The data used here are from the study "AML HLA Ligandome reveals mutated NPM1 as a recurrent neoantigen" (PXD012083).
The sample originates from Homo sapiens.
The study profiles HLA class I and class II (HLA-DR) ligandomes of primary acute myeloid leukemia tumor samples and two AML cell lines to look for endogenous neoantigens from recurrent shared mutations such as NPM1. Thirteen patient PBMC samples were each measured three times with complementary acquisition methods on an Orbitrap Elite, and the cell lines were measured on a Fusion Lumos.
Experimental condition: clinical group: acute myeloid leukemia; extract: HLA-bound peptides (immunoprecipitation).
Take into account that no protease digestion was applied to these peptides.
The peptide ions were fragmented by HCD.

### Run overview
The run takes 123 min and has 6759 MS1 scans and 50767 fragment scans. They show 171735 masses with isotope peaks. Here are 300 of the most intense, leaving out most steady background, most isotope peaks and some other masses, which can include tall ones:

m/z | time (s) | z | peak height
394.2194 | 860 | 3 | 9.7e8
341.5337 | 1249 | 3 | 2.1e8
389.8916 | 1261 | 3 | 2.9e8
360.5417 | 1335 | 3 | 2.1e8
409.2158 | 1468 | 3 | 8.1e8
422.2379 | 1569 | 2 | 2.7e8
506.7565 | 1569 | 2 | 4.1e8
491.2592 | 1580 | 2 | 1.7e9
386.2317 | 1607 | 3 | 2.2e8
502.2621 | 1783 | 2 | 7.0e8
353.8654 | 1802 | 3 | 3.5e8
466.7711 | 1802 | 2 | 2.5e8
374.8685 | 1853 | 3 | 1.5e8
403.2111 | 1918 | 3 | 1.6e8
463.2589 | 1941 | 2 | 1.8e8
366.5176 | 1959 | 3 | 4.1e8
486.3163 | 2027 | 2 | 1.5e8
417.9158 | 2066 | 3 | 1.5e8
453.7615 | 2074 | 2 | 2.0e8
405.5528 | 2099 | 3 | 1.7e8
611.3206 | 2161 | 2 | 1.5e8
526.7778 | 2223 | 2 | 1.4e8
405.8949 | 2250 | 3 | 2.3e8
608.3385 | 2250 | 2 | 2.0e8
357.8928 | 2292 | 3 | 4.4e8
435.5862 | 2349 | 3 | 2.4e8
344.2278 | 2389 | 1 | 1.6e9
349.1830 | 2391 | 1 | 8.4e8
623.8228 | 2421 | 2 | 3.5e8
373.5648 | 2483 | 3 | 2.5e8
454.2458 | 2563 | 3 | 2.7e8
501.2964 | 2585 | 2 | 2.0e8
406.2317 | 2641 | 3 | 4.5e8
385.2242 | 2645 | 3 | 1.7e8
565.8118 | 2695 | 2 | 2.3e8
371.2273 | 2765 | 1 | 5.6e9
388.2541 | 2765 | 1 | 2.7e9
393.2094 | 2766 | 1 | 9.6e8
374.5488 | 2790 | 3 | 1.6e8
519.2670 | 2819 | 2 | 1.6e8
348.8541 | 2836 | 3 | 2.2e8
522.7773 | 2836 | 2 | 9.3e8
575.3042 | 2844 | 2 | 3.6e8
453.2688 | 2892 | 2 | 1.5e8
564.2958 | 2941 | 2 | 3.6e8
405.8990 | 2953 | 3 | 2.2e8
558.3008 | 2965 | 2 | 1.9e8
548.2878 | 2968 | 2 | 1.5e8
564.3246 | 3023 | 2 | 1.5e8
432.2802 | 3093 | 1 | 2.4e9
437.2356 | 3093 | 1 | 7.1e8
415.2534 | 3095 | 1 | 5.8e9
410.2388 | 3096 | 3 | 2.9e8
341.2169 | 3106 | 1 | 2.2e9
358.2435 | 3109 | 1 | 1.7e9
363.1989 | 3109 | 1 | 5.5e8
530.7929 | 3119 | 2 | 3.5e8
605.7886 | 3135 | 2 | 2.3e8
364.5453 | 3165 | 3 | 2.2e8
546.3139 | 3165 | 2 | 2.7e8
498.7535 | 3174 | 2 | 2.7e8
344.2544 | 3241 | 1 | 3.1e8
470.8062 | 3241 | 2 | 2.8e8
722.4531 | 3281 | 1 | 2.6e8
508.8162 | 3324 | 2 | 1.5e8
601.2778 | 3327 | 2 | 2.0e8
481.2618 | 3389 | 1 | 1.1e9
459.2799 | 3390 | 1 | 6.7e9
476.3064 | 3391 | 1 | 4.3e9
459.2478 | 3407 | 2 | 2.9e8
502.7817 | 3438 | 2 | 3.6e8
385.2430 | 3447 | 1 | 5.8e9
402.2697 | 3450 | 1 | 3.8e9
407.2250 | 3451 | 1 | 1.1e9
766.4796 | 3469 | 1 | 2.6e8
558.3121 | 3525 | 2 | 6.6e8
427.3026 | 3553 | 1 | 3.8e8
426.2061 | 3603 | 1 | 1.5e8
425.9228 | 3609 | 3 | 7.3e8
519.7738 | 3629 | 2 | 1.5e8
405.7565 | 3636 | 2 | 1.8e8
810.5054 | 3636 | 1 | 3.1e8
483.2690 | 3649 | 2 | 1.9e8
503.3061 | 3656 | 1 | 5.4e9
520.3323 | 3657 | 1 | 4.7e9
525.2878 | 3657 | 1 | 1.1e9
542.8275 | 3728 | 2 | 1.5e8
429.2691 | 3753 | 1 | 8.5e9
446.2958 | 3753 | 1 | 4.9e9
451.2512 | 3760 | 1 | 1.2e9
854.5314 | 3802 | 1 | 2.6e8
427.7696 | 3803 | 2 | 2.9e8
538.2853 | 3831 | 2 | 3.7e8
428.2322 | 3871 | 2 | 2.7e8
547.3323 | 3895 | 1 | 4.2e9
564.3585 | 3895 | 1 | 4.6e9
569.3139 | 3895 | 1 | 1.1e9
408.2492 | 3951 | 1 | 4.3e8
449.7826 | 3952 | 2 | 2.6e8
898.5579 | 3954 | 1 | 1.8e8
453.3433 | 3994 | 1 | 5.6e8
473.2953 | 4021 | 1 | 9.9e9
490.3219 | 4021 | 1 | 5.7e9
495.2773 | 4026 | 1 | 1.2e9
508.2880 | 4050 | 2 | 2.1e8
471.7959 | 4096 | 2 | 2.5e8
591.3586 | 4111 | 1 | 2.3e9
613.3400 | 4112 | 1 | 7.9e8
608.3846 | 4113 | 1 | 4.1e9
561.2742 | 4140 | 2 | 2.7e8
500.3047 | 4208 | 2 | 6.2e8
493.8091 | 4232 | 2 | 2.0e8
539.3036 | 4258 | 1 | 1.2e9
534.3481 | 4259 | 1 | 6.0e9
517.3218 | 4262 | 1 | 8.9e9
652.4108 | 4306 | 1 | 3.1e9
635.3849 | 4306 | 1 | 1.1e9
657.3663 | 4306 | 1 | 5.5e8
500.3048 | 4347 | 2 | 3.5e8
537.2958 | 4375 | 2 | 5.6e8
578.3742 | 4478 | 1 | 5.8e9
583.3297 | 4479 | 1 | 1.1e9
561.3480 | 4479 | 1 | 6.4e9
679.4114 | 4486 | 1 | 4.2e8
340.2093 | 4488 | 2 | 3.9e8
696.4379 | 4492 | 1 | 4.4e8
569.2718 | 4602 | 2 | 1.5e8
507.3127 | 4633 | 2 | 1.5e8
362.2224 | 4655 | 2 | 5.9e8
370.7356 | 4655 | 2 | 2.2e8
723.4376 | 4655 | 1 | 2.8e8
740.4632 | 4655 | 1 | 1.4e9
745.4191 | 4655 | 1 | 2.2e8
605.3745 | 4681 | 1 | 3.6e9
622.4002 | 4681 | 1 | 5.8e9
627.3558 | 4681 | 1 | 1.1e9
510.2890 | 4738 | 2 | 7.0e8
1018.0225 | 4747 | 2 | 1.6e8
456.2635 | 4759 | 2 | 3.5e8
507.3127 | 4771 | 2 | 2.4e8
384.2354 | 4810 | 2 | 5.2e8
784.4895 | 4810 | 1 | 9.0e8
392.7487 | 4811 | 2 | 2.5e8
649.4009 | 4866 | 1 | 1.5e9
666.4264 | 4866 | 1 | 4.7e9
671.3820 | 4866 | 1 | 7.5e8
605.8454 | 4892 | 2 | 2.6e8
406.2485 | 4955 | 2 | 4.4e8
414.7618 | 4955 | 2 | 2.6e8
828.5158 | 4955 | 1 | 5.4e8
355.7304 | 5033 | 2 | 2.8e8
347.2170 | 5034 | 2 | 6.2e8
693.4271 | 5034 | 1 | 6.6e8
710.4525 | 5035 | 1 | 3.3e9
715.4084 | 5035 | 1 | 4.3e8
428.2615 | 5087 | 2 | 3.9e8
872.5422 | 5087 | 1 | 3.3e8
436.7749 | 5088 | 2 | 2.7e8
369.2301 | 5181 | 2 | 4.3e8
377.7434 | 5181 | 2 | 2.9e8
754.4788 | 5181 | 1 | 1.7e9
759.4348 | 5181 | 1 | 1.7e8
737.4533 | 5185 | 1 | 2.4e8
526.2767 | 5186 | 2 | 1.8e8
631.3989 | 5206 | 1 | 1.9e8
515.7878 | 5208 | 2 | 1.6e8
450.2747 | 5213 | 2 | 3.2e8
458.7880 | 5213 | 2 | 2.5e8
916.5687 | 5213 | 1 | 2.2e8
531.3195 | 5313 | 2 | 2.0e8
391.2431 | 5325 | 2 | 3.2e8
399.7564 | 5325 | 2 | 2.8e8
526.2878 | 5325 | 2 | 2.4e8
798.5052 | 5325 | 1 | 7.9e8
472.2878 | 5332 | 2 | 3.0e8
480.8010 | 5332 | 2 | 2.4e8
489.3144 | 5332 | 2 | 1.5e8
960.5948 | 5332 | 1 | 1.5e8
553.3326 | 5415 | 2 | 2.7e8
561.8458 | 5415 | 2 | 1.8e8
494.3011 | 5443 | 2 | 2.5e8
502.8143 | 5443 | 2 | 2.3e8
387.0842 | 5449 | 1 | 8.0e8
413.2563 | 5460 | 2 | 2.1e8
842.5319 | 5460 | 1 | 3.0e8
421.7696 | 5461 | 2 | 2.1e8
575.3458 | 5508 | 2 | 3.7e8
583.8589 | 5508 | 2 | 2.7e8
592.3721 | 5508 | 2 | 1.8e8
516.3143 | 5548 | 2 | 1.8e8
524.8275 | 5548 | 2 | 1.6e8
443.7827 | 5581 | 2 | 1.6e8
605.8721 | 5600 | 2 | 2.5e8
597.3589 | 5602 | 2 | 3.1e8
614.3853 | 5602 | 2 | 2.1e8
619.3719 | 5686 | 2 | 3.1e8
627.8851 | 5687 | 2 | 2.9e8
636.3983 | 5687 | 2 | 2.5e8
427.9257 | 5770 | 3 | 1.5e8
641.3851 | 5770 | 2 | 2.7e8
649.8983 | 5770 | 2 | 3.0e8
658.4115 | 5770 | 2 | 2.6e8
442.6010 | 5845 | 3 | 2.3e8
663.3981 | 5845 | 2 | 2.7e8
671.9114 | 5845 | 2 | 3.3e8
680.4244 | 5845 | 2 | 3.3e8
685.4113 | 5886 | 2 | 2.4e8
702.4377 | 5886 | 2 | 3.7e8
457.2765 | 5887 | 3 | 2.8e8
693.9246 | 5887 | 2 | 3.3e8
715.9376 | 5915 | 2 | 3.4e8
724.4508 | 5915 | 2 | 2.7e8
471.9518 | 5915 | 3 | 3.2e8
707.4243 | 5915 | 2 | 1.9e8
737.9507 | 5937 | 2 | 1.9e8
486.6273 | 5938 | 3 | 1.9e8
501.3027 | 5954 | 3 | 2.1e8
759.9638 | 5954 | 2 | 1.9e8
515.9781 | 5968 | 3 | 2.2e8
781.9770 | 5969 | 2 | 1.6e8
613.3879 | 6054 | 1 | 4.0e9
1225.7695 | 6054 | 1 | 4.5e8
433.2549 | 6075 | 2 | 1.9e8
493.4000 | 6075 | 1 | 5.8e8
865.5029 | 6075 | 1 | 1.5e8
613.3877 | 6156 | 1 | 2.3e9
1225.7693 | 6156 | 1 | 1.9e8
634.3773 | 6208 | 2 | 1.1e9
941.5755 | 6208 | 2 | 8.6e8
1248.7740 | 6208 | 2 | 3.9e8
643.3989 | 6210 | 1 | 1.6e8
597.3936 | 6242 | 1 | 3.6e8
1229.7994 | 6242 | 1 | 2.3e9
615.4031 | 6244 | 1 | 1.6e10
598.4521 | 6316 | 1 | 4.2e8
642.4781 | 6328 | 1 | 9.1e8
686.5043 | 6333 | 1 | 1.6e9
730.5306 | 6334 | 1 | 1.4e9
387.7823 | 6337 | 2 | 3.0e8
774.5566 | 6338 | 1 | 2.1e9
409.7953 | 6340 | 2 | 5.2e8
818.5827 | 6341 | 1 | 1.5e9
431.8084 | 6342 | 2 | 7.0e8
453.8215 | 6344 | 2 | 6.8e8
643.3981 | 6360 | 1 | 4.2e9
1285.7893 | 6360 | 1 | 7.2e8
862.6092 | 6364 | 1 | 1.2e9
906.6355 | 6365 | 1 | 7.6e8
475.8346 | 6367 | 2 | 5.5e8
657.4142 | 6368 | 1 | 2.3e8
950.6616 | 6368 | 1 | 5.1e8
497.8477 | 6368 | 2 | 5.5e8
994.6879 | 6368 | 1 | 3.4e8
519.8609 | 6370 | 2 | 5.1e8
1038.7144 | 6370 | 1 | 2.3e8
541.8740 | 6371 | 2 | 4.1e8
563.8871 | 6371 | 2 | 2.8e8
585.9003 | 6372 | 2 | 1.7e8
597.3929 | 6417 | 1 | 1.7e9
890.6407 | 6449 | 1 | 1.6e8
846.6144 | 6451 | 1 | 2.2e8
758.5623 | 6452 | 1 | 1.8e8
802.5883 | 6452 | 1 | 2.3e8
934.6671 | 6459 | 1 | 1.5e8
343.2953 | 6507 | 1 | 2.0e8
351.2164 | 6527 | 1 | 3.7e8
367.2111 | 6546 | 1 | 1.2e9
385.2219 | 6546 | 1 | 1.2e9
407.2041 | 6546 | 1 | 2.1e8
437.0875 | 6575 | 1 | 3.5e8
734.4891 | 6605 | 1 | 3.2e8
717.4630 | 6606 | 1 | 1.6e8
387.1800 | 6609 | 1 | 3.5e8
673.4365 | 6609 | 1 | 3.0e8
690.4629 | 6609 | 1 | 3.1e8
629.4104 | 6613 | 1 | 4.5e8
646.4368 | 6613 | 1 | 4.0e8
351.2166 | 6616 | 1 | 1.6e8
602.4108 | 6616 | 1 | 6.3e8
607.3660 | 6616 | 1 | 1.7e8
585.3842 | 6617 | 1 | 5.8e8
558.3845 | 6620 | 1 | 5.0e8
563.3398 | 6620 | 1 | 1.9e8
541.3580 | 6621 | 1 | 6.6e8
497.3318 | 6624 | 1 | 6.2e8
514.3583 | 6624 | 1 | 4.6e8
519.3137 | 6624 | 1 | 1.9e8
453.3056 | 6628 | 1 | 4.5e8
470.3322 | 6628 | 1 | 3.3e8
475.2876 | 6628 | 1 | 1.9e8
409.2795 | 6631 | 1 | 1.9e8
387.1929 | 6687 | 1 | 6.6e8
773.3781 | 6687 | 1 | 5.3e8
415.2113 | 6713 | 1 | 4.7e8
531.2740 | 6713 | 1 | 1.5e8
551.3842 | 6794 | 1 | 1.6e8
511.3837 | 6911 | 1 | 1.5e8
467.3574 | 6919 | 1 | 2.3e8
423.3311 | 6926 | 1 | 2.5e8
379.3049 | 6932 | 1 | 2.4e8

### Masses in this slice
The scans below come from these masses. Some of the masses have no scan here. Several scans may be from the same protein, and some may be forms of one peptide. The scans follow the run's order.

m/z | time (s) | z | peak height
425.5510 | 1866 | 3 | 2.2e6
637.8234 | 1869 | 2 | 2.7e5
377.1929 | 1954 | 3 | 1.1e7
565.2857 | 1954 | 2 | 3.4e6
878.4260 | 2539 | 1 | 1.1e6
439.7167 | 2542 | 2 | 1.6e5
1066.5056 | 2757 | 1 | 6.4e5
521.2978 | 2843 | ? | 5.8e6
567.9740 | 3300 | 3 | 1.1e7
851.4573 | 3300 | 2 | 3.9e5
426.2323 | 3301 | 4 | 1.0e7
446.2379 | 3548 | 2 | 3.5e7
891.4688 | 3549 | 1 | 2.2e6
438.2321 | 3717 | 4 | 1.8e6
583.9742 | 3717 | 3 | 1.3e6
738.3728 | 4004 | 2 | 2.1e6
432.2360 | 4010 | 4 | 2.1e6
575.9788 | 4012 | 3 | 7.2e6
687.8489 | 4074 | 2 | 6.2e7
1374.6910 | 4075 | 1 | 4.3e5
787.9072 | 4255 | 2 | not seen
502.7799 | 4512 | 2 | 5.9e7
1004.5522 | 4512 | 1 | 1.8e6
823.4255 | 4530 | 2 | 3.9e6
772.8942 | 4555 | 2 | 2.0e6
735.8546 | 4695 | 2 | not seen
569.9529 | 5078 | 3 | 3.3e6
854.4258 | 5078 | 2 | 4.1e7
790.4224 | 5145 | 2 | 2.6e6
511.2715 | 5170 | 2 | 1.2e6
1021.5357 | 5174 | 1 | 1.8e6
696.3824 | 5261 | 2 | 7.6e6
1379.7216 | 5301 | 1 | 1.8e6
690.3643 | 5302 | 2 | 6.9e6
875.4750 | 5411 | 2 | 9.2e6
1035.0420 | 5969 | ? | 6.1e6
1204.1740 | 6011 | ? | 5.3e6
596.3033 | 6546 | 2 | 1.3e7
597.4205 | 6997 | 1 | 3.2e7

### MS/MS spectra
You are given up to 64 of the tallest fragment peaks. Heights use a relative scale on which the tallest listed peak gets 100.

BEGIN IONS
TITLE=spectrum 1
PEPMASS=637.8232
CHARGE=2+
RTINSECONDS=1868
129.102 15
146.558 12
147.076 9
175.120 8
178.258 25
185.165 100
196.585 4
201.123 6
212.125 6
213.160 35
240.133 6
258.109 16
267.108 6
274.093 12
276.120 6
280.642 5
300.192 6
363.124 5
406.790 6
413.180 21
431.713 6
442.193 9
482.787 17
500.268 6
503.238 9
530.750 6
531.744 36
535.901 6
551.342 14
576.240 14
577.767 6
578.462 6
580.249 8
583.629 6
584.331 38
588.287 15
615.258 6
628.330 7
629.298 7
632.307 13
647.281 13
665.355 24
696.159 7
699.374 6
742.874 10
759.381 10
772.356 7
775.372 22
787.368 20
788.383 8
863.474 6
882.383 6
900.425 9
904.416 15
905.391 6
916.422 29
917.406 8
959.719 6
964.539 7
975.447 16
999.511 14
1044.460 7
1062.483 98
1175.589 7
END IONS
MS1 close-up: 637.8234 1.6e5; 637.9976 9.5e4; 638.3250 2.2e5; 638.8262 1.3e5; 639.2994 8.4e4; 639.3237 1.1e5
Fragment ions:
147.08 y1
276.12 y2
413.18 y3
576.24 y4
647.28 y5
775.37 y6
904.42 y7
975.45 y8
1062.48 y9
531.74 y9(2+)
588.29 y10(2+)
213.16 b2
300.19 b3
500.27 b5
999.51 b9
258.11 y2-H2O
1044.46 y9-H2O
185.17 a2
201.12 internal IS
267.11 internal HE
Top candidate: VISAEKAYHEQ (99%)
Protein: Tubulin alpha-1A chain (TUBA1A, Q71U36) (or a close relative)

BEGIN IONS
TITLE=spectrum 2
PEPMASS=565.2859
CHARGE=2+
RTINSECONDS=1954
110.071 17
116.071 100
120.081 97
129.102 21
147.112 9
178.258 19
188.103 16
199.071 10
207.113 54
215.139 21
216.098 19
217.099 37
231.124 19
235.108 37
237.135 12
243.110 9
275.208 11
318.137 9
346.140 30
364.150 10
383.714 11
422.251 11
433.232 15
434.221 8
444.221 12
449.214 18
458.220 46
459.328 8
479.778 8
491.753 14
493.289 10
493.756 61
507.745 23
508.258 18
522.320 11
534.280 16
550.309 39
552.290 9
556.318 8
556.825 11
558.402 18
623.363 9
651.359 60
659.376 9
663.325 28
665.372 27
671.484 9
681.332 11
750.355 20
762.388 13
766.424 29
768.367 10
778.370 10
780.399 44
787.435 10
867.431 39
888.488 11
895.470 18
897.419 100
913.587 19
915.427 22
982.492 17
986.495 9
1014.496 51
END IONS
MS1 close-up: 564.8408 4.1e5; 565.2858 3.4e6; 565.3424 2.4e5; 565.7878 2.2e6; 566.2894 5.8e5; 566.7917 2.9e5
Fragment ions:
116.07 y1
215.14 y2
665.37 y7
766.42 y8
383.71 y8(2+)
895.47 y9
982.49 y10
491.75 y10(2+)
235.11 b2
364.15 b3
778.37 b8
915.43 b9
458.22 b9(2+)
1014.50 b10
507.75 b10(2+)
217.10 b2-H2O
346.14 b3-H2O
897.42 b9-H2O
449.21 b9-H2O(2+)
207.11 a2
237.14 internal HV
422.25 internal GKHV
110.07 immonium H
120.08 immonium F
Top candidate: FSETGAGKHVP (99%)
Protein: Tubulin alpha-1A chain (TUBA1A, Q71U36) (or a close relative)

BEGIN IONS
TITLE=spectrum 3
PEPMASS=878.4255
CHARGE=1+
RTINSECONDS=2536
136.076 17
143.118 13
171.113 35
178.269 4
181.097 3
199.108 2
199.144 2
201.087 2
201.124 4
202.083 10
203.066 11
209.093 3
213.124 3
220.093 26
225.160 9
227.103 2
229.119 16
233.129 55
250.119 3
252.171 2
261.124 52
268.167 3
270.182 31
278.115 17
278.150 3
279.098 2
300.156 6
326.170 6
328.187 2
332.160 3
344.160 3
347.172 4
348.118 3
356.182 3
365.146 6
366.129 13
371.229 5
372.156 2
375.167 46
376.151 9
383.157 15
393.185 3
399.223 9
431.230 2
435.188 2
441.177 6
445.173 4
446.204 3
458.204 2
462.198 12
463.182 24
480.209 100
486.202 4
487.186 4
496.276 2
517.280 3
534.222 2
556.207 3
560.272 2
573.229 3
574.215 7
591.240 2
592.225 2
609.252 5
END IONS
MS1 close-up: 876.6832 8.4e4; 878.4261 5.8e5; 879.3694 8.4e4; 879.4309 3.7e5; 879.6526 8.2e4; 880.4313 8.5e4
Fragment ions:
220.09 y2
383.16 y3
480.21 y4
609.25 y5
171.11 b2
270.18 b3
399.22 b4
496.28 b5
202.08 y2-H2O
365.15 y3-H2O
462.20 y4-H2O
463.18 y4-NH3
591.24 y5-H2O
592.23 y5-NH3
143.12 a2
371.23 a4
199.11 internal EP-CO
199.14 internal VV
201.12 internal VE-CO
209.09 internal EP-H2O
227.10 internal EP
229.12 internal VE
233.13 internal PY-CO
250.12 internal YN-CO
261.12 internal PY
278.12 internal YN
326.17 internal VEP
328.19 internal VVE
375.17 internal PYN
136.08 immonium Y
Top candidate: AVVEPYNS (99%)
Protein: Tubulin alpha-1A chain (TUBA1A, Q71U36) (or a close relative)

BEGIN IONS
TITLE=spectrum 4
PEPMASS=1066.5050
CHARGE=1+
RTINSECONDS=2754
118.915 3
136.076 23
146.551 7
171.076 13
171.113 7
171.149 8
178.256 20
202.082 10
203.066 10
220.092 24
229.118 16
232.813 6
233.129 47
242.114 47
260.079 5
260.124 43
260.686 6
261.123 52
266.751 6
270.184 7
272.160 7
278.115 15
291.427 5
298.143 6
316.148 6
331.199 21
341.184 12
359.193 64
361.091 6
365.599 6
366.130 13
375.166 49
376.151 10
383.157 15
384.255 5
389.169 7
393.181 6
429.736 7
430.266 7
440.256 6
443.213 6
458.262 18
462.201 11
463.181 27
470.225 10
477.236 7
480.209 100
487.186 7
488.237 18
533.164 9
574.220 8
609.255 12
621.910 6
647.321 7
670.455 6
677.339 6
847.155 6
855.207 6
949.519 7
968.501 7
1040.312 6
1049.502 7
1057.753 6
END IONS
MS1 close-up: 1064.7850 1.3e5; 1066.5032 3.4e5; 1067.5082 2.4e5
Compared with scan 3, this peptide measures about 188.08 Da heavier. Recurring here: that scan's y2, y3, y4 and y5. Moved by the same mass: scan 3's b2 to 359.19 (b4 here), b3 to 458.26 (b5 here).
Fragment ions:
220.09 y2
383.16 y3
480.21 y4
609.26 y5
260.12 b3
359.19 b4
458.26 b5
202.08 y2-H2O
462.20 y4-H2O
331.20 a4
430.27 a5
270.18 internal AVV
272.16 internal TAV
375.17 internal PYN
136.08 immonium Y
Top candidate: STAVVEPYNS (99%)
Protein: Tubulin alpha-1A chain (TUBA1A, Q71U36) (or a close relative)

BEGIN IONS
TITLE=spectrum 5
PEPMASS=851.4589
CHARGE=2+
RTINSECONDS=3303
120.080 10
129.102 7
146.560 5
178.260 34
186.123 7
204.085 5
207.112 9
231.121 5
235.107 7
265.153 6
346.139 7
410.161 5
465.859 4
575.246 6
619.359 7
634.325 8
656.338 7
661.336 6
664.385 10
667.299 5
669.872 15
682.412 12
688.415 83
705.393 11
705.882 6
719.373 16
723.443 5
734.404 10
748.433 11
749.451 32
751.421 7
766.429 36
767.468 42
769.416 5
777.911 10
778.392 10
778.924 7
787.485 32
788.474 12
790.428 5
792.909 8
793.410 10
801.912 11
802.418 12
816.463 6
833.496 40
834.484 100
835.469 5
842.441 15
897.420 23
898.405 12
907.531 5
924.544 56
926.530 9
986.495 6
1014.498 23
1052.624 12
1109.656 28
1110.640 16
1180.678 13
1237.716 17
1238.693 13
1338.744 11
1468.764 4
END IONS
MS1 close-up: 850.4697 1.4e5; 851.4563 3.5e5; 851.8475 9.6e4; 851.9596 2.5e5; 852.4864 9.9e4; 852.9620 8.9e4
Against scan 2, this peptide measures about 572.35 Da heavier. Recurring here: scan 2's b2 and b10. Moved by the same mass, divided by the ion's charge: scan 2's y1 to 688.42 (y6 here), y2 to 787.49 (y7 here), y7 to 1237.72 (y12 here), y8 to 1338.74 (y13 here), y10(2+) to 777.91 (y15(2+) here).
Fragment ions:
265.15 y2
688.42 y6
787.49 y7
924.54 y8
1052.62 y9
1109.66 y10
1180.68 y11
1237.72 y12
619.36 y12(2+)
1338.74 y13
734.40 y14(2+)
777.91 y15(2+)
235.11 b2
1014.50 b10
634.33 b12(2+)
719.37 b14(2+)
792.91 b15(2+)
907.53 y8-NH3
769.42 y15-NH3(2+)
346.14 b3-H2O
575.25 b6-H2O
897.42 b9-H2O
898.41 b9-NH3
661.34 b13-NH3(2+)
207.11 a2
986.50 a10
842.44 precursor-H2O(2+)
186.12 internal GK
120.08 immonium F
793.41 b15(2+)+i
Top candidate: FSETGAGKHVPRAVFV (99%)
Protein: Tubulin alpha-1A chain (TUBA1A, Q71U36) (or a close relative)

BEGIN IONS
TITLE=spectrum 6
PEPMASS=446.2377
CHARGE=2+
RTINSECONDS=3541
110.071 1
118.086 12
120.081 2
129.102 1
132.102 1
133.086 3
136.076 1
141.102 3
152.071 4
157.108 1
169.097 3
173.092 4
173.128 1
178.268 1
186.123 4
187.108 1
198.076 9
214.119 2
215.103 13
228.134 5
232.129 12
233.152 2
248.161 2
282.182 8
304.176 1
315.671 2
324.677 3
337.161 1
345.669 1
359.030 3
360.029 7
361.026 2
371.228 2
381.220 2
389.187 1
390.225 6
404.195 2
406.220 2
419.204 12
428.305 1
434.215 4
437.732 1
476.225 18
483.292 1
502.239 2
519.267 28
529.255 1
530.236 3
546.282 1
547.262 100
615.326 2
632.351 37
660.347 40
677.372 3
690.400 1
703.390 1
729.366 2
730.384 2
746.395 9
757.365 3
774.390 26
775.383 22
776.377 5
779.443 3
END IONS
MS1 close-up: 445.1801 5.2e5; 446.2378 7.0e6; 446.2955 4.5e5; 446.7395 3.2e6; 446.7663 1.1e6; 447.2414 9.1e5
Fragment ions:
118.09 y1
232.13 y2
304.18 b2
419.20 b3
476.23 b4
547.26 b5
660.35 b6
774.39 b7
214.12 y2-H2O
215.10 y2-NH3
529.26 b5-H2O
530.24 b5-NH3
757.37 b7-NH3
519.27 a5
632.35 a6
746.40 a7
228.13 internal LN
120.08 immonium F
Top candidate: RFDGALNV (99%)
Protein: Tubulin alpha-1A chain (TUBA1A, Q71U36) (or a close relative)

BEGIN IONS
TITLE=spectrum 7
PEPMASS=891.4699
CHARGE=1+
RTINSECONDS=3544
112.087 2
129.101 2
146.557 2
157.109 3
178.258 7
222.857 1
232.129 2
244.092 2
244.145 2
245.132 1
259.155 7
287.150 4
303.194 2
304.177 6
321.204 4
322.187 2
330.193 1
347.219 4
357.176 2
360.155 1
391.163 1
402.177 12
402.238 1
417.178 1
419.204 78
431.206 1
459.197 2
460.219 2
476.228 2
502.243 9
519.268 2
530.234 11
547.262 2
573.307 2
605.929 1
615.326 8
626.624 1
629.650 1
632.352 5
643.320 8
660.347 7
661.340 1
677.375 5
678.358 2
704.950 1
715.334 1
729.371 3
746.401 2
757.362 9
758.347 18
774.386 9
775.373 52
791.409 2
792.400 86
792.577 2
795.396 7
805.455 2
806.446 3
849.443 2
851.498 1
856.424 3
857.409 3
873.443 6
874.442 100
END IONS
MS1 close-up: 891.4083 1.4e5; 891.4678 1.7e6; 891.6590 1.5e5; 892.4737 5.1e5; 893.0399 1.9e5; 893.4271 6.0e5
Same neutral mass as scan 6, in a different charge state and at about the same time. Recurring here: that scan's b2, b3, b4, b5, b6, b7 and y2.
Fragment ions:
232.13 y2
304.18 b2
419.20 b3
476.23 b4
547.26 b5
660.35 b6
774.39 b7
459.20 b4-NH3
530.23 b5-NH3
643.32 b6-NH3
757.36 b7-NH3
519.27 a5
632.35 a6
874.44 precursor-NH3
244.09 internal DGA
357.18 internal DGAL
391.16 internal FDGA
112.09 immonium R-NH3
Top candidate: RFDGALNV (99%)
Protein: Tubulin alpha-1A chain (TUBA1A, Q71U36) (or a close relative)

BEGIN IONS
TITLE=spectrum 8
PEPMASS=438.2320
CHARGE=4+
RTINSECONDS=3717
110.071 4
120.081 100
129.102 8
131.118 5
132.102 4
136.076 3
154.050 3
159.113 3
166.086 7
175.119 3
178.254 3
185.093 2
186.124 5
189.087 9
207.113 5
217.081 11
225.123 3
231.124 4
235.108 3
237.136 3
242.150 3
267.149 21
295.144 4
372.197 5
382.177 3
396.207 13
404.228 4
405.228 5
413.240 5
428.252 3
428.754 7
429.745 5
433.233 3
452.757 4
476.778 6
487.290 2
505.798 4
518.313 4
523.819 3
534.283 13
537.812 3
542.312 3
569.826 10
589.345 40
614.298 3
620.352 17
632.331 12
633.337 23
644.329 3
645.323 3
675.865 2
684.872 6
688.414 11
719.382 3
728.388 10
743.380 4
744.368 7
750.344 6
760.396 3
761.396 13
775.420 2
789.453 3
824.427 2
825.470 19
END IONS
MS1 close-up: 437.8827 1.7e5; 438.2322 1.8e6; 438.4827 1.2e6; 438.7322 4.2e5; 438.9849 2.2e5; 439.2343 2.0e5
Fragment ions:
166.09 y1
589.35 y5
688.41 y6
825.47 y7
413.24 y7(2+)
505.80 y9(2+)
569.83 y11(2+)
620.35 y12(2+)
684.87 y13(2+)
728.39 y14(2+)
295.14 b2
382.18 b3
743.38 b14(2+)
675.87 y13-H2O(2+)
719.38 y14-H2O(2+)
267.15 a2
186.12 internal GK
189.09 internal SE-CO
207.11 internal FS-CO
217.08 internal SE
235.11 internal FS
237.14 internal HV
110.07 immonium H
120.08 immonium F
Top candidate: FFSETGAGKHVPRAVF (99%)
Protein: Tubulin alpha-1A chain (TUBA1A, Q71U36) (or a close relative)

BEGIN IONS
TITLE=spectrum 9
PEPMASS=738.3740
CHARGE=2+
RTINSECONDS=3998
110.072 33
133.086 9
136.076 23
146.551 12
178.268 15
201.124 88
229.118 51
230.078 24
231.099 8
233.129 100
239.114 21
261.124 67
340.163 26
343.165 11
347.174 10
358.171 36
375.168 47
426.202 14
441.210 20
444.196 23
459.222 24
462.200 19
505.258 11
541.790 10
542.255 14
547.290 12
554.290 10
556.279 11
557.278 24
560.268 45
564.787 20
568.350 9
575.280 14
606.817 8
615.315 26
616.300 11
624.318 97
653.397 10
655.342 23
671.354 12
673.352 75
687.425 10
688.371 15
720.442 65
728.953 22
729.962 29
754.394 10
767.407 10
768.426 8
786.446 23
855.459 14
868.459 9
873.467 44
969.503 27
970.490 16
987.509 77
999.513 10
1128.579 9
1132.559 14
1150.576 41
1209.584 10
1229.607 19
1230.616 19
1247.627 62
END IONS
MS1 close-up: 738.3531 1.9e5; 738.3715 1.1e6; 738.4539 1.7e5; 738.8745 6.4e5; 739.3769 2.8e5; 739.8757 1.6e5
Fragment ions:
358.17 y3
459.22 y4
560.27 y5
673.35 y6
873.47 y8
987.51 y9
1150.58 y10
1247.63 y11
624.32 y11(2+)
229.12 b2
340.16 y3-H2O
441.21 y4-H2O
542.26 y5-H2O
655.34 y6-H2O
768.43 y7-H2O
855.46 y8-H2O
969.50 y9-H2O
970.49 y9-NH3
1132.56 y10-H2O
1229.61 y11-H2O
615.32 y11-H2O(2+)
999.51 b9-H2O
201.12 a2
233.13 internal PY-CO
239.11 internal TH
261.12 internal PY
375.17 internal PYN
462.20 internal PYNS
575.28 internal PYNSI
688.37 internal PYNSIL
110.07 immonium H
136.08 immonium Y
1230.62 y11-H2O+i
Top candidate: VEPYNSILTTHTT (99%)
Protein: Tubulin alpha-1A chain (TUBA1A, Q71U36) (or a close relative)

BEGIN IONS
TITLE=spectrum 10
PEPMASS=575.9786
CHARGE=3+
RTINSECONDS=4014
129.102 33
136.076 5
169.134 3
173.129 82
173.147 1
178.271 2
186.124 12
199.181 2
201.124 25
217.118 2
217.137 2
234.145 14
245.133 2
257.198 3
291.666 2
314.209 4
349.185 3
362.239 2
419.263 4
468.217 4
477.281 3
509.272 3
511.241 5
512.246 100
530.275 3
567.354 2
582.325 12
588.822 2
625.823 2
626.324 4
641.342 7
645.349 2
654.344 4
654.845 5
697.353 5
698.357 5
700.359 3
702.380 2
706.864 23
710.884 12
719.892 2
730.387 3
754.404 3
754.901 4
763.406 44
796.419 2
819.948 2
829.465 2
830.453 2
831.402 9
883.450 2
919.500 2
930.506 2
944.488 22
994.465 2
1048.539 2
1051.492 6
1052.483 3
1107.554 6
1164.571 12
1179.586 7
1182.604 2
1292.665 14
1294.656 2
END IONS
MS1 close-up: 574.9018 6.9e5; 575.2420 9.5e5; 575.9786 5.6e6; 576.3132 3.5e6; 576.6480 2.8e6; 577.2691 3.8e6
Fragment ions:
234.15 y2
362.24 y3
419.26 y4
582.33 y5
291.67 y5(2+)
697.35 y6
796.42 y7
883.45 y8
641.34 y11(2+)
706.86 y12(2+)
763.41 y13(2+)
509.27 y13(3+)
819.95 y14(2+)
201.12 b2
314.21 b3
730.39 b6
930.51 b8
654.34 b11(2+)
217.12 y2-NH3
698.36 y12-NH3(2+)
754.40 y13-H2O(2+)
754.90 y13-NH3(2+)
173.13 a2
186.12 internal GK
217.14 internal LM-CO
245.13 internal LM
257.20 internal KK
349.19 internal YGK
477.28 internal YGKK
530.28 internal LMER
136.08 immonium Y
654.85 b11(2+)+i
Top candidate: SLLMERLSVDYGKKS (99%)
Protein: Tubulin alpha-1A chain (TUBA1A, Q71U36) (or a close relative)

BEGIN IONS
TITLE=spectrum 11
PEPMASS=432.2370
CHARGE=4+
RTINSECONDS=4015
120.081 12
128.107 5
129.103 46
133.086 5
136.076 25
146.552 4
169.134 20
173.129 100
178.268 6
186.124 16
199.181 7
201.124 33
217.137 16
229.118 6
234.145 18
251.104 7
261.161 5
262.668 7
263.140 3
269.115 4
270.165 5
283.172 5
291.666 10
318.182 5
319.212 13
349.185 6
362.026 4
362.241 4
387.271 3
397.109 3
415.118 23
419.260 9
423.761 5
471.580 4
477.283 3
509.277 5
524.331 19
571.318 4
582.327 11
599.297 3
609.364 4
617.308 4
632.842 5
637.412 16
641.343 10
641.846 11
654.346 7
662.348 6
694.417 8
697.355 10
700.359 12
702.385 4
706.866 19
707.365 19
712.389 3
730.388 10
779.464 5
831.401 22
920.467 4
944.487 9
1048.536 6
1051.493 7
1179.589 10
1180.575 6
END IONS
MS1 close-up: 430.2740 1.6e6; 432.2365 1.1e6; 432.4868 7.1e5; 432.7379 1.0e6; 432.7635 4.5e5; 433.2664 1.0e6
The same neutral mass as scan 10, in a different charge state and at about the same time. The peaks in common include scan 10's y3, y4, y5, y5(2+), y6, y11(2+), y12(2+) and y13(3+).
Fragment ions:
234.15 y2
362.24 y3
419.26 y4
582.33 y5
291.67 y5(2+)
697.36 y6
349.19 y6(2+)
641.34 y11(2+)
706.87 y12(2+)
471.58 y12(3+)
509.28 y13(3+)
201.12 b2
730.39 b6
654.35 b11(2+)
632.84 y11-NH3(2+)
712.39 b6-H2O
173.13 a2
186.12 internal GK
477.28 internal YGKK
136.08 immonium Y
641.85 y11(2+)+i
707.37 y12(2+)+i
Top candidate: SLLMERLSVDYGKKS (99%)
Protein: Tubulin alpha-1A chain (TUBA1A, Q71U36) (or a close relative)

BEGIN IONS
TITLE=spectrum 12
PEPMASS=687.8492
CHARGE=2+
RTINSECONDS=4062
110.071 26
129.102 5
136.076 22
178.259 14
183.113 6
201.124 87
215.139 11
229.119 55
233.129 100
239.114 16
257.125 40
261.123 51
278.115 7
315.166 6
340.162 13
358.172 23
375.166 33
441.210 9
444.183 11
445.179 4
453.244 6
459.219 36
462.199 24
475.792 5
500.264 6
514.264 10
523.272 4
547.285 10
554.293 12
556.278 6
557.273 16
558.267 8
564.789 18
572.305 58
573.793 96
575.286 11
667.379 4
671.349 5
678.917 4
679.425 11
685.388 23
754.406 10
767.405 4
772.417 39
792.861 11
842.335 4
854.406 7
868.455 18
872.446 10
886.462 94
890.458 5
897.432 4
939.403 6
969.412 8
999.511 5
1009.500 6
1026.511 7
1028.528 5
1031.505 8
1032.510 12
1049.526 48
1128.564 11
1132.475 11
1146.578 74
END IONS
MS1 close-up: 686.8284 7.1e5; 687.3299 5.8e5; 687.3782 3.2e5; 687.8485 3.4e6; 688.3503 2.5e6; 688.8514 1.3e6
Compared with scan 9, this peptide measures about 101.05 Da lighter. The peaks in common include scan 9's b2. Shifted by that mass: that scan's y3 to 257.13 (y2 here), y4 to 358.17 (y3 here), y5 to 459.22 (y4 here), y6 to 572.31 (y5 here), y8 to 772.42 (y7 here).
Fragment ions:
257.13 y2
358.17 y3
459.22 y4
572.31 y5
685.39 y6
772.42 y7
886.46 y8
1049.53 y9
1146.58 y10
573.79 y10(2+)
229.12 b2
239.11 y2-H2O
340.16 y3-H2O
441.21 y4-H2O
554.29 y5-H2O
667.38 y6-H2O
754.41 y7-H2O
868.46 y8-H2O
1128.56 y10-H2O
564.79 y10-H2O(2+)
999.51 b9-H2O
201.12 a2
215.14 internal LT
233.13 internal PY-CO
261.12 internal PY
278.12 internal YN
315.17 internal NSI
375.17 internal PYN
453.24 internal LTTH
462.20 internal PYNS
575.29 internal PYNSI
110.07 immonium H
136.08 immonium Y
Top candidate: VEPYNSILTTHT (99%)
Protein: Tubulin alpha-1A chain (TUBA1A, Q71U36) (or a close relative)

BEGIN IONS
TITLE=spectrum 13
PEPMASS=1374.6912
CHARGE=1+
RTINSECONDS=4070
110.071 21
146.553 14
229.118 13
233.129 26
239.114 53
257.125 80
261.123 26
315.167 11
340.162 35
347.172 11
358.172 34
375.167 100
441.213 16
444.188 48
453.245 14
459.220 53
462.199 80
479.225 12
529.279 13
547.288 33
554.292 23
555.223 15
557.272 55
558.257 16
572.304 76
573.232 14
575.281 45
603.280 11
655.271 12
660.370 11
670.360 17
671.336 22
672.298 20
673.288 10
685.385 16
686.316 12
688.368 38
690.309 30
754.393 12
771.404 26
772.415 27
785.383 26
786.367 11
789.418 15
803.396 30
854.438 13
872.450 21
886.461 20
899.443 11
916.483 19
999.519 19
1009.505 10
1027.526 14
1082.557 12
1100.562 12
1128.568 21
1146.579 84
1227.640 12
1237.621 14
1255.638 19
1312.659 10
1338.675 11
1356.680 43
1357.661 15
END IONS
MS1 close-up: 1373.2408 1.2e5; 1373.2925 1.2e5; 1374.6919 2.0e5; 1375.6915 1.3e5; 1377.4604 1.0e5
The same neutral mass as scan 12, in a different charge state and at about the same time. The peaks in common include scan 12's y2, y3, y4, y5, y6, y7, y8 and y10.
Fragment ions:
257.13 y2
358.17 y3
459.22 y4
572.30 y5
685.39 y6
772.42 y7
886.46 y8
1146.58 y10
229.12 b2
603.28 b5
690.31 b6
803.40 b7
916.48 b8
1255.64 b11
239.11 y2-H2O
340.16 y3-H2O
441.21 y4-H2O
1128.57 y10-H2O
672.30 b6-H2O
673.29 b6-NH3
785.38 b7-H2O
786.37 b7-NH3
899.44 b8-NH3
999.52 b9-H2O
1100.56 b10-H2O
1237.62 b11-H2O
575.28 a5
1227.64 a11
1356.68 precursor-H2O
1357.66 precursor-NH3
233.13 internal PY-CO
261.12 internal PY
315.17 internal NSI
375.17 internal PYN
453.25 internal LTTH
462.20 internal PYNS
688.37 internal PYNSIL
110.07 immonium H
Top candidate: VEPYNSILTTHT (99%)
Protein: Tubulin alpha-1A chain (TUBA1A, Q71U36) (or a close relative)

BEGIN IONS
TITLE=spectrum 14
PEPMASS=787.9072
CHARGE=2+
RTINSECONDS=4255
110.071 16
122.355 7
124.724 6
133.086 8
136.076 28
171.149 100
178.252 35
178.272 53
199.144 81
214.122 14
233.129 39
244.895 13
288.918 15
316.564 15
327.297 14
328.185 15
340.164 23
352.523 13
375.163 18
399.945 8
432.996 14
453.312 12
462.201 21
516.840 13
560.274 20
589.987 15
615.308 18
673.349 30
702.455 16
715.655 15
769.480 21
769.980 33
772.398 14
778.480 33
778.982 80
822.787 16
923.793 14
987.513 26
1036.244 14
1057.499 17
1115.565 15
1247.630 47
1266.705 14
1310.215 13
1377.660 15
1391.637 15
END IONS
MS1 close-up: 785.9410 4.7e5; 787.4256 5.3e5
Compared with scan 9, this peptide measures about 99.07 Da heavier. Shared peaks include that scan's y5, y6, y9 and y11. Shifted by that mass: scan 9's b2 to 328.19 (b3 here).
Fragment ions:
560.27 y5
673.35 y6
987.51 y9
1247.63 y11
199.14 b2
328.19 b3
340.16 y3-H2O
615.31 y11-H2O(2+)
171.15 a2
462.20 internal PYNS
110.07 immonium H
136.08 immonium Y
Top candidate: VVEPYNSILTTHTT (90%)
Protein: Tubulin alpha-1A chain (TUBA1A, Q71U36) (or a close relative)

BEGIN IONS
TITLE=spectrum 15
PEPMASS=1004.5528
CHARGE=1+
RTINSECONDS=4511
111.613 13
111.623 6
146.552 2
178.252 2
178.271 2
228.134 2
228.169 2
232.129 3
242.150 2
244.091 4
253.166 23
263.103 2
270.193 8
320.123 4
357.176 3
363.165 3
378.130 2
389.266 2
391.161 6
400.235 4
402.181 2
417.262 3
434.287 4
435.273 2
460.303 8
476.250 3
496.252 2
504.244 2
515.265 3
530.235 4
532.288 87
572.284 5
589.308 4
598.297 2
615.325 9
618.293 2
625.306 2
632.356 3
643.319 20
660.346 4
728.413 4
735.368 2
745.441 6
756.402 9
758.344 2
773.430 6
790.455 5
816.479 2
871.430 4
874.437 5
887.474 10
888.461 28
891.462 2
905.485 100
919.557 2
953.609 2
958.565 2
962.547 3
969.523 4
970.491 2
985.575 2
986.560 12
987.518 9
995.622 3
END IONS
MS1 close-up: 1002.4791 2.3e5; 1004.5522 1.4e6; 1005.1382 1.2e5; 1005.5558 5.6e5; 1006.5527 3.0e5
Compared with scan 7, this peptide measures about 113.08 Da heavier. Recurring here: scan 7's y2. Shifted by that mass: scan 7's b2 to 417.26 (b3 here), b3 to 532.29 (b4 here), b4 to 589.31 (b5 here), b5 to 660.35 (b6 here), b6 to 773.43 (b7 here).
Fragment ions:
232.13 y2
735.37 y7
891.46 y8
270.19 b2
417.26 b3
532.29 b4
589.31 b5
660.35 b6
773.43 b7
887.47 b8
874.44 y8-NH3
515.27 b4-NH3
572.28 b5-NH3
643.32 b6-NH3
756.40 b7-NH3
389.27 a3
632.36 a6
987.52 precursor-NH3
242.15 internal GAL
244.09 internal DGA
320.12 internal FDG
357.18 internal DGAL
391.16 internal FDGA
Top candidate: LRFDGALNV (99%)
Protein: Tubulin alpha-1A chain (TUBA1A, Q71U36) (or a close relative)

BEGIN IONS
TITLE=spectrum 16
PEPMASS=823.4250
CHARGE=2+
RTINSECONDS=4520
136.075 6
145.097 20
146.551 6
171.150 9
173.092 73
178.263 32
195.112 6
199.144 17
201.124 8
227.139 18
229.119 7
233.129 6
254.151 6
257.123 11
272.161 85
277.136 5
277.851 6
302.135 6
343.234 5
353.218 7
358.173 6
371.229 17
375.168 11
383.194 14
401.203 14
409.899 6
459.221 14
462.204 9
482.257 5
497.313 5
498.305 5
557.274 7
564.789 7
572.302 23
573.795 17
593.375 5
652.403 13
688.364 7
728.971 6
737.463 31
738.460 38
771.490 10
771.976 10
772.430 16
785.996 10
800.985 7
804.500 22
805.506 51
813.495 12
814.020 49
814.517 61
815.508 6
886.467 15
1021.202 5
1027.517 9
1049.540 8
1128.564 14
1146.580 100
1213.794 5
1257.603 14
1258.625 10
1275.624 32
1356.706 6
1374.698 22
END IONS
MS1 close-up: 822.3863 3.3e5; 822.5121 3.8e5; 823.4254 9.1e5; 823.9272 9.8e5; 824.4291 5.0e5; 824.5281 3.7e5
Compared with scan 13, the neutral mass is about 271.15 Da heavier. Shared peaks include scan 13's y2, y3, y4, y5, y7, y8 and y10.
Fragment ions:
257.12 y2
358.17 y3
459.22 y4
572.30 y5
772.43 y7
886.47 y8
1146.58 y10
573.80 y10(2+)
1275.62 y11
1374.70 y12
173.09 b2
272.16 b3
371.23 b4
1128.56 y10-H2O
564.79 y10-H2O(2+)
1257.60 y11-H2O
254.15 b3-H2O
353.22 b4-H2O
482.26 b5-H2O
145.10 a2
343.23 a4
171.15 internal VV-CO
199.14 internal VV
201.12 internal SI
229.12 internal VE
375.17 internal PYN
688.36 internal PYNSIL
136.08 immonium Y
Top candidate: TAVVEPYNSILTTHT (99%)
Protein: Tubulin alpha-1A chain (TUBA1A, Q71U36) (or a close relative)

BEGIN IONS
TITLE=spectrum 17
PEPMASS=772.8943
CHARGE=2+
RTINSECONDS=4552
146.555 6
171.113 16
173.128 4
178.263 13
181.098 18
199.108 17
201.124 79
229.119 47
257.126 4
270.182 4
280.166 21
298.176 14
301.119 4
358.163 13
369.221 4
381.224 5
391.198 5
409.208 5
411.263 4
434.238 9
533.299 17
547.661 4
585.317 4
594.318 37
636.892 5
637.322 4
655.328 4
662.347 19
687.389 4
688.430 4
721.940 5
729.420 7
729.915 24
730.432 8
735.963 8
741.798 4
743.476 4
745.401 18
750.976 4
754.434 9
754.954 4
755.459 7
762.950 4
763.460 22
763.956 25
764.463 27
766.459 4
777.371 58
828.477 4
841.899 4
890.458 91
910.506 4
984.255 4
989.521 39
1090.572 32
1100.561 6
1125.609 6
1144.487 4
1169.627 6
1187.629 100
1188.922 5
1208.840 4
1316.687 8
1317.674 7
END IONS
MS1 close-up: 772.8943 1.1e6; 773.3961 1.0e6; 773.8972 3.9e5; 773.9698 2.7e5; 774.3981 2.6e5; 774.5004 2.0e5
Fragment ions:
434.24 y4
533.30 y5
662.35 y6
777.37 y7
890.46 y8
989.52 y9
1090.57 y10
1187.63 y11
594.32 y11(2+)
1316.69 y12
229.12 b2
358.16 b3
655.33 b6
1169.63 y11-H2O
585.32 y11-H2O(2+)
637.32 b6-H2O
201.12 a2
171.11 internal PT-CO
181.10 internal PT-H2O
199.11 internal PT
280.17 internal PTV-H2O
298.18 internal PTV
411.26 internal PTVI
Top candidate: DLEPTVIDEVRTGT (99%)
Protein: Tubulin alpha-1A chain (TUBA1A, Q71U36) (or a close relative)

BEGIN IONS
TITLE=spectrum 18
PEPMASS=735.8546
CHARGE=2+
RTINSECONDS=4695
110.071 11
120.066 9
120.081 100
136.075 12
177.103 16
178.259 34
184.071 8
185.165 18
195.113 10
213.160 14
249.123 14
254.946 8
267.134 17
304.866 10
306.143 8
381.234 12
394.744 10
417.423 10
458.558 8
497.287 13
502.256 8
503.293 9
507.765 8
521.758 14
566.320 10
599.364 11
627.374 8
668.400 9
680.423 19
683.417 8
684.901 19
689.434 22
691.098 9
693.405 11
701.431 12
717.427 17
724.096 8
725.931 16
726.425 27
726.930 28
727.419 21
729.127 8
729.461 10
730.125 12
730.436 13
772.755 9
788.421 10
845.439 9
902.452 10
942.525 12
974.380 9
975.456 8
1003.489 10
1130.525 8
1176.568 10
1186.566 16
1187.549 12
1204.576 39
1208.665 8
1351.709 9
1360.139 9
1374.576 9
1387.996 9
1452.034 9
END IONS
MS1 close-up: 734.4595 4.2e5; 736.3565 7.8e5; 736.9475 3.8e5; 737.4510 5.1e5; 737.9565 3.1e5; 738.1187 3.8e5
Fragment ions:
120.07 y1
267.13 y2
213.16 b2
497.29 b4
788.42 b7
845.44 b8
902.45 b9
1003.49 b10
502.26 b10(2+)
1204.58 b13
249.12 y2-H2O
306.14 y3-H2O
521.76 b11-H2O(2+)
1186.57 b13-H2O
185.17 a2
110.07 immonium H
120.08 immonium F
Top candidate: LVFHSFGGGTGSGFT (99%)
Protein: Tubulin alpha-1A chain (TUBA1A, Q71U36) (or a close relative)

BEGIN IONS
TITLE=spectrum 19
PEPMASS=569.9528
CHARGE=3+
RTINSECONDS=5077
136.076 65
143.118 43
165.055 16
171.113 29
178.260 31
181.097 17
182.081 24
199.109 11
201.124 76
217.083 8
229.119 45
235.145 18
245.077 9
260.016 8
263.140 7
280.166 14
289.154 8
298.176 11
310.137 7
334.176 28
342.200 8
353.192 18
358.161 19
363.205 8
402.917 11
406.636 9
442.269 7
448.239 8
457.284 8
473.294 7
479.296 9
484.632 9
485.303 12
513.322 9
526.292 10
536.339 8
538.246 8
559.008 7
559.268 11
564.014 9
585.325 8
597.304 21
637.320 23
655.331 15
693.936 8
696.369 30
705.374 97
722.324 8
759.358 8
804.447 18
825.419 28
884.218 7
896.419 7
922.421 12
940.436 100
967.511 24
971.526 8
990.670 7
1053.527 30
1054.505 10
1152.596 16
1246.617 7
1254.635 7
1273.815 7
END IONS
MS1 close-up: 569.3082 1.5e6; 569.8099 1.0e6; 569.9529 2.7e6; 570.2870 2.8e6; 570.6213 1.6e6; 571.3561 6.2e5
Against scan 17, this peptide measures about 163.06 Da heavier. Shared peaks include scan 17's b2, b3 and b6. Shifted by that mass: scan 17's y4 to 597.30 (y5 here), y5 to 696.37 (y6 here), y6 to 825.42 (y7 here), y7 to 940.44 (y8 here), y8 to 1053.53 (y9 here).
Fragment ions:
182.08 y1
597.30 y5
696.37 y6
825.42 y7
940.44 y8
1053.53 y9
1152.60 y10
229.12 b2
358.16 b3
655.33 b6
922.42 y8-H2O
538.25 b5-H2O
637.32 b6-H2O
201.12 a2
171.11 internal PT-CO
181.10 internal PT-H2O
199.11 internal PT
217.08 internal DE-CO
245.08 internal DE
280.17 internal PTV-H2O
298.18 internal PTV
136.08 immonium Y
Top candidate: DLEPTVIDEVRTGTY (99%)
Protein: Tubulin alpha-1A chain (TUBA1A, Q71U36) (or a close relative)

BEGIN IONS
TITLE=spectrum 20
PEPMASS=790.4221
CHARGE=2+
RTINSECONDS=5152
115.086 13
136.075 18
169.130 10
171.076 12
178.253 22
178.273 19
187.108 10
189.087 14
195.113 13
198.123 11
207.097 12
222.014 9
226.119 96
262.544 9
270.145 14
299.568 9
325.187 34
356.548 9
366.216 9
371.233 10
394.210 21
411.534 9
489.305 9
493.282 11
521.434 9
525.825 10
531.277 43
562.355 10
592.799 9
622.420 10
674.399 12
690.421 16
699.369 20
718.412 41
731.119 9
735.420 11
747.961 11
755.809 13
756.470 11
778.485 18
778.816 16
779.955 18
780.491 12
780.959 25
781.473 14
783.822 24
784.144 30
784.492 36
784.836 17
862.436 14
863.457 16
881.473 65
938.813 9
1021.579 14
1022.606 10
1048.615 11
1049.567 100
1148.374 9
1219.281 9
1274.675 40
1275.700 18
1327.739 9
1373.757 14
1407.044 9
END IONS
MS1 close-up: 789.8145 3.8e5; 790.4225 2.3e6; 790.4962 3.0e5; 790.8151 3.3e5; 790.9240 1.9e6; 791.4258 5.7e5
Fragment ions:
207.10 y2
531.28 y5
699.37 y7
862.44 y8
371.23 b3
718.41 b6
881.47 b7
1049.57 b9
1274.68 b11
1373.76 b12
189.09 y2-H2O
863.46 b7-H2O
690.42 a6
325.19 internal PQV
394.21 internal PAPQ
136.08 immonium Y
Top candidate: KLEFSIYPAPQVST (90%)
Protein: Tubulin alpha-1A chain (TUBA1A, Q71U36) (or a close relative)

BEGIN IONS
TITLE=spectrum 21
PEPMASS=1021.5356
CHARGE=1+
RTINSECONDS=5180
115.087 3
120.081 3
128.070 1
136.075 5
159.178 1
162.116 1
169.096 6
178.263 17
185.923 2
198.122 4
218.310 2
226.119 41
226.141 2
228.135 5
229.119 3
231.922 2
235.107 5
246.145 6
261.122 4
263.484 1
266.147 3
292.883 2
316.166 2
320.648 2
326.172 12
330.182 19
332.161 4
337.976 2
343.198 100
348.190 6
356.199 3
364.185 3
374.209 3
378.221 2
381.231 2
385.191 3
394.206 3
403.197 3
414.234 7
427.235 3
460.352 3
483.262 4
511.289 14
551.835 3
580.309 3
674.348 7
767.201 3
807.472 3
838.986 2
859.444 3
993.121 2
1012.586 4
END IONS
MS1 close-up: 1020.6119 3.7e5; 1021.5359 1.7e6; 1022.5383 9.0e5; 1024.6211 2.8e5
Fragment ions:
246.15 y2
343.20 y3
414.23 y4
511.29 y5
674.35 y6
235.11 b2
348.19 b3
228.14 y2-H2O
169.10 internal PA
198.12 internal PQ-CO
226.12 internal PQ
261.12 internal YP
332.16 internal YPA
364.19 internal SIY
374.21 internal IYP
394.21 internal PAPQ
120.08 immonium F
136.08 immonium Y
Top candidate: FSIYPAPQV (99%)
Protein: Tubulin alpha-1A chain (TUBA1A, Q71U36) (or a close relative)

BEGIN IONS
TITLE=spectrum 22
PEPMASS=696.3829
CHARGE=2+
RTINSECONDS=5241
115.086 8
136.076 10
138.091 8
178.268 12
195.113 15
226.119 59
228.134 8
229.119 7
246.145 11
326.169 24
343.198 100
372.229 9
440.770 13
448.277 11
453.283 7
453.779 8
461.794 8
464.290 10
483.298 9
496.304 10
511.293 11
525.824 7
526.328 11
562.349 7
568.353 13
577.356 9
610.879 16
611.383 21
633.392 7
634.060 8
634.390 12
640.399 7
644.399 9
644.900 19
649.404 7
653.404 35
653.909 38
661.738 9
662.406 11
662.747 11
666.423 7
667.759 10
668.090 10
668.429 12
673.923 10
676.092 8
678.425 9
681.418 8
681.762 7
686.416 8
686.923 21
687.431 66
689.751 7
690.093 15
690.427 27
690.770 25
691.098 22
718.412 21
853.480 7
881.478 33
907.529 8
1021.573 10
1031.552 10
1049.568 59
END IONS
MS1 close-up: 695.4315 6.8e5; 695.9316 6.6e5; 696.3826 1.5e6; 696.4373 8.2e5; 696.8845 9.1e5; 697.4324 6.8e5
Relative to scan 20, this peptide measures about 188.08 Da lighter. Shared peaks include that scan's b6, b7 and b9. Shifted by that mass: that scan's y5 to 343.20 (y3 here), y7 to 511.29 (y5 here).
Fragment ions:
246.15 y2
343.20 y3
511.29 y5
718.41 b6
881.48 b7
1049.57 b9
228.13 y2-H2O
229.12 y2-NH3
326.17 y3-NH3
1031.55 b9-H2O
853.48 a7
1021.57 a9
136.08 immonium Y
Top candidate: KLEFSIYPAPQV (90%)
Protein: Tubulin alpha-1A chain (TUBA1A, Q71U36) (or a close relative)

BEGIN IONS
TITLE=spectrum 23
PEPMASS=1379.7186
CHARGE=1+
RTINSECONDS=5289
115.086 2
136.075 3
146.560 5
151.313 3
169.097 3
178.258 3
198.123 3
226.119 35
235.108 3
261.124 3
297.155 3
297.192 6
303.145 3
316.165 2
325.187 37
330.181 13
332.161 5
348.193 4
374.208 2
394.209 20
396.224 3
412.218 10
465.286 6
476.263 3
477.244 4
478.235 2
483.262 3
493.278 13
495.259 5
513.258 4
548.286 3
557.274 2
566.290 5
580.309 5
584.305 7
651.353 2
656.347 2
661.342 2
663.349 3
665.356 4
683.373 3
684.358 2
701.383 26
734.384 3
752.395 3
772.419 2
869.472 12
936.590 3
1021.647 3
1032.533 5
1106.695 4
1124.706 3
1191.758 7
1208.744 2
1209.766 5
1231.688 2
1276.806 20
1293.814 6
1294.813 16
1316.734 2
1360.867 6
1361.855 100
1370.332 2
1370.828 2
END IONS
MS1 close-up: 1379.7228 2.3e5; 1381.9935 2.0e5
Against scan 21, the neutral mass is about 358.18 Da heavier. Shared peaks include scan 21's b2 and b3. Shifted by that mass: scan 21's y3 to 701.38 (y7 here), y4 to 772.42 (y8 here), y5 to 869.47 (y9 here), y6 to 1032.53 (y10 here).
Fragment ions:
701.38 y7
772.42 y8
869.47 y9
1032.53 y10
235.11 b2
348.19 b3
683.37 y7-H2O
684.36 y7-NH3
136.08 immonium Y
Top candidate: FSIYPAPQVSTAV (90%)
Protein: Tubulin alpha-1A chain (TUBA1A, Q71U36) (or a close relative)

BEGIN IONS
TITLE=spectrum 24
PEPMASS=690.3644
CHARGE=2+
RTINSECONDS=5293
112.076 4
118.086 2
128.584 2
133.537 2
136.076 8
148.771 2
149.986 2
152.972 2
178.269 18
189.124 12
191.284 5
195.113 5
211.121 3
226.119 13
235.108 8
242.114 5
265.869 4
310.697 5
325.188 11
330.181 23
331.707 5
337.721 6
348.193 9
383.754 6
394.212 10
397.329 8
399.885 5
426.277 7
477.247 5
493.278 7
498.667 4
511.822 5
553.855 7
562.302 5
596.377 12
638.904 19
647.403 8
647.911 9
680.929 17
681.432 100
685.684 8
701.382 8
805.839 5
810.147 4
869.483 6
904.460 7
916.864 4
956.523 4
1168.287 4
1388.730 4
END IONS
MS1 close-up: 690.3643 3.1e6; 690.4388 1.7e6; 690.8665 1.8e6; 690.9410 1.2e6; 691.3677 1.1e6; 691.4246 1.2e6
Same neutral mass as scan 23, in a different charge state and at about the same time. Shared peaks include scan 23's b2, b3, y7 and y9.
Fragment ions:
118.09 y1
189.12 y2
701.38 y7
869.48 y9
235.11 b2
348.19 b3
904.46 b8
330.18 b3-H2O
136.08 immonium Y
Top candidate: FSIYPAPQVSTAV (99%)
Protein: Tubulin alpha-1A chain (TUBA1A, Q71U36) (or a close relative)

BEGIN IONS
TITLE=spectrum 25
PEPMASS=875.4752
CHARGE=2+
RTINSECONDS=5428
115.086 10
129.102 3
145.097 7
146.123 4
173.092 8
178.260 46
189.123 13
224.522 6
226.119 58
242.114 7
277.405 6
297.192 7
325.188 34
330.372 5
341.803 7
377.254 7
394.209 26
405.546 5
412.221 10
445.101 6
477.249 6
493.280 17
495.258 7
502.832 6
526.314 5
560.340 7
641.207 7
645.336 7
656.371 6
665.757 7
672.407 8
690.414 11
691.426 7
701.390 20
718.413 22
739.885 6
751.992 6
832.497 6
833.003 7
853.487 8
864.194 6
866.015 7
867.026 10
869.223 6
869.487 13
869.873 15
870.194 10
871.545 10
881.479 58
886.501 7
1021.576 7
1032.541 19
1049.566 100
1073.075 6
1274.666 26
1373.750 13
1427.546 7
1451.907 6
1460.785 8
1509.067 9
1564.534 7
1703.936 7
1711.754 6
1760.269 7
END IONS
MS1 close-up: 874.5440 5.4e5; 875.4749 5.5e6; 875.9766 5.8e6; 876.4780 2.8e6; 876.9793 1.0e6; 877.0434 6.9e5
Relative to scan 20, the neutral mass is about 170.11 Da heavier. Recurring here: scan 20's b6, b7, b9, b11 and b12. Moved by the same mass: that scan's y5 to 701.39 (y7 here), y7 to 869.49 (y9 here), y8 to 1032.54 (y10 here).
Fragment ions:
189.12 y2
701.39 y7
869.49 y9
1032.54 y10
718.41 b6
881.48 b7
1049.57 b9
1274.67 b11
1373.75 b12
1460.79 b13
853.49 a7
1021.58 a9
325.19 internal PQV
394.21 internal PAPQ
412.22 internal PQVS
493.28 internal PAPQV
Top candidate: KLEFSIYPAPQVSTAV (90%)
Protein: Tubulin alpha-1A chain (TUBA1A, Q71U36) (or a close relative)

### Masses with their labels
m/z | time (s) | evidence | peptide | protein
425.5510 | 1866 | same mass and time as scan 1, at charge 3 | VISAEKAYHEQ | TUBA1A (or a close relative)
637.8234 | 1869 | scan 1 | VISAEKAYHEQ | TUBA1A (or a close relative)
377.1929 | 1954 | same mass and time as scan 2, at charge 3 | FSETGAGKHVP | TUBA1A (or a close relative)
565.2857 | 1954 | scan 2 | FSETGAGKHVP | TUBA1A (or a close relative)
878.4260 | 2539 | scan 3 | AVVEPYNS | TUBA1A (or a close relative)
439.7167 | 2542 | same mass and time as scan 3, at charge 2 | AVVEPYNS | TUBA1A (or a close relative)
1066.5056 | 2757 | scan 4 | STAVVEPYNS | TUBA1A (or a close relative)
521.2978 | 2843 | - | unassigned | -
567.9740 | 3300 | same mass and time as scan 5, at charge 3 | FSETGAGKHVPRAVFV | TUBA1A (or a close relative)
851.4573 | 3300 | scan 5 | FSETGAGKHVPRAVFV | TUBA1A (or a close relative)
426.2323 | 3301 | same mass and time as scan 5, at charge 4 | FSETGAGKHVPRAVFV | TUBA1A (or a close relative)
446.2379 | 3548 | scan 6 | RFDGALNV | TUBA1A (or a close relative)
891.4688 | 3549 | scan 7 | RFDGALNV | TUBA1A (or a close relative)
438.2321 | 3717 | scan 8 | FFSETGAGKHVPRAVF | TUBA1A (or a close relative)
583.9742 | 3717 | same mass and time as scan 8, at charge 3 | FFSETGAGKHVPRAVF | TUBA1A (or a close relative)
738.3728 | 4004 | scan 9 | VEPYNSILTTHTT | TUBA1A (or a close relative)
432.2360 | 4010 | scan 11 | SLLMERLSVDYGKKS | TUBA1A (or a close relative)
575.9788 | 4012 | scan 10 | SLLMERLSVDYGKKS | TUBA1A (or a close relative)
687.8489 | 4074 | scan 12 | VEPYNSILTTHT | TUBA1A (or a close relative)
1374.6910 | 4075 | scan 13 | VEPYNSILTTHT | TUBA1A (or a close relative)
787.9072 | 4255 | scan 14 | VVEPYNSILTTHTT | TUBA1A (or a close relative)
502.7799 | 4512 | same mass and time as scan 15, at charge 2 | LRFDGALNV | TUBA1A (or a close relative)
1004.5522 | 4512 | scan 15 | LRFDGALNV | TUBA1A (or a close relative)
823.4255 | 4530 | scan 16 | TAVVEPYNSILTTHT | TUBA1A (or a close relative)
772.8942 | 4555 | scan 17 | DLEPTVIDEVRTGT | TUBA1A (or a close relative)
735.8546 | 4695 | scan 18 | LVFHSFGGGTGSGFT | TUBA1A (or a close relative)
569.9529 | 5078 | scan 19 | DLEPTVIDEVRTGTY | TUBA1A (or a close relative)
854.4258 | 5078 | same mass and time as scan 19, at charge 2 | DLEPTVIDEVRTGTY | TUBA1A (or a close relative)
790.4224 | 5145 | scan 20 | KLEFSIYPAPQVST | TUBA1A (or a close relative)
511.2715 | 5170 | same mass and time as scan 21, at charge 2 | FSIYPAPQV | TUBA1A (or a close relative)
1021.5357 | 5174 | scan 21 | FSIYPAPQV | TUBA1A (or a close relative)
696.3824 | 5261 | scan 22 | KLEFSIYPAPQV | TUBA1A (or a close relative)
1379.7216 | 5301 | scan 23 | FSIYPAPQVSTAV | TUBA1A (or a close relative)
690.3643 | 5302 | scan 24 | FSIYPAPQVSTAV | TUBA1A (or a close relative)
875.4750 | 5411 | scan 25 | KLEFSIYPAPQVSTAV | TUBA1A (or a close relative)
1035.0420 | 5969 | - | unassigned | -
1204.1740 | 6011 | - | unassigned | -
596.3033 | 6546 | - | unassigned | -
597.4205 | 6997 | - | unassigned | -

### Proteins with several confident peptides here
- Scans 1, 2, 3, 4, 5, 6, 7, 8, 9, 10, 11, 12, 13, 14, 15, 16, 17, 18, 19, 20, 21, 22, 23, 24 and 25: 21 peptides of Tubulin alpha-1A chain (TUBA1A, Q71U36). These scans cover residues 52-83, 136-194, 242-250 and 275-285 of its 451 residues. Each could also come from a close relative.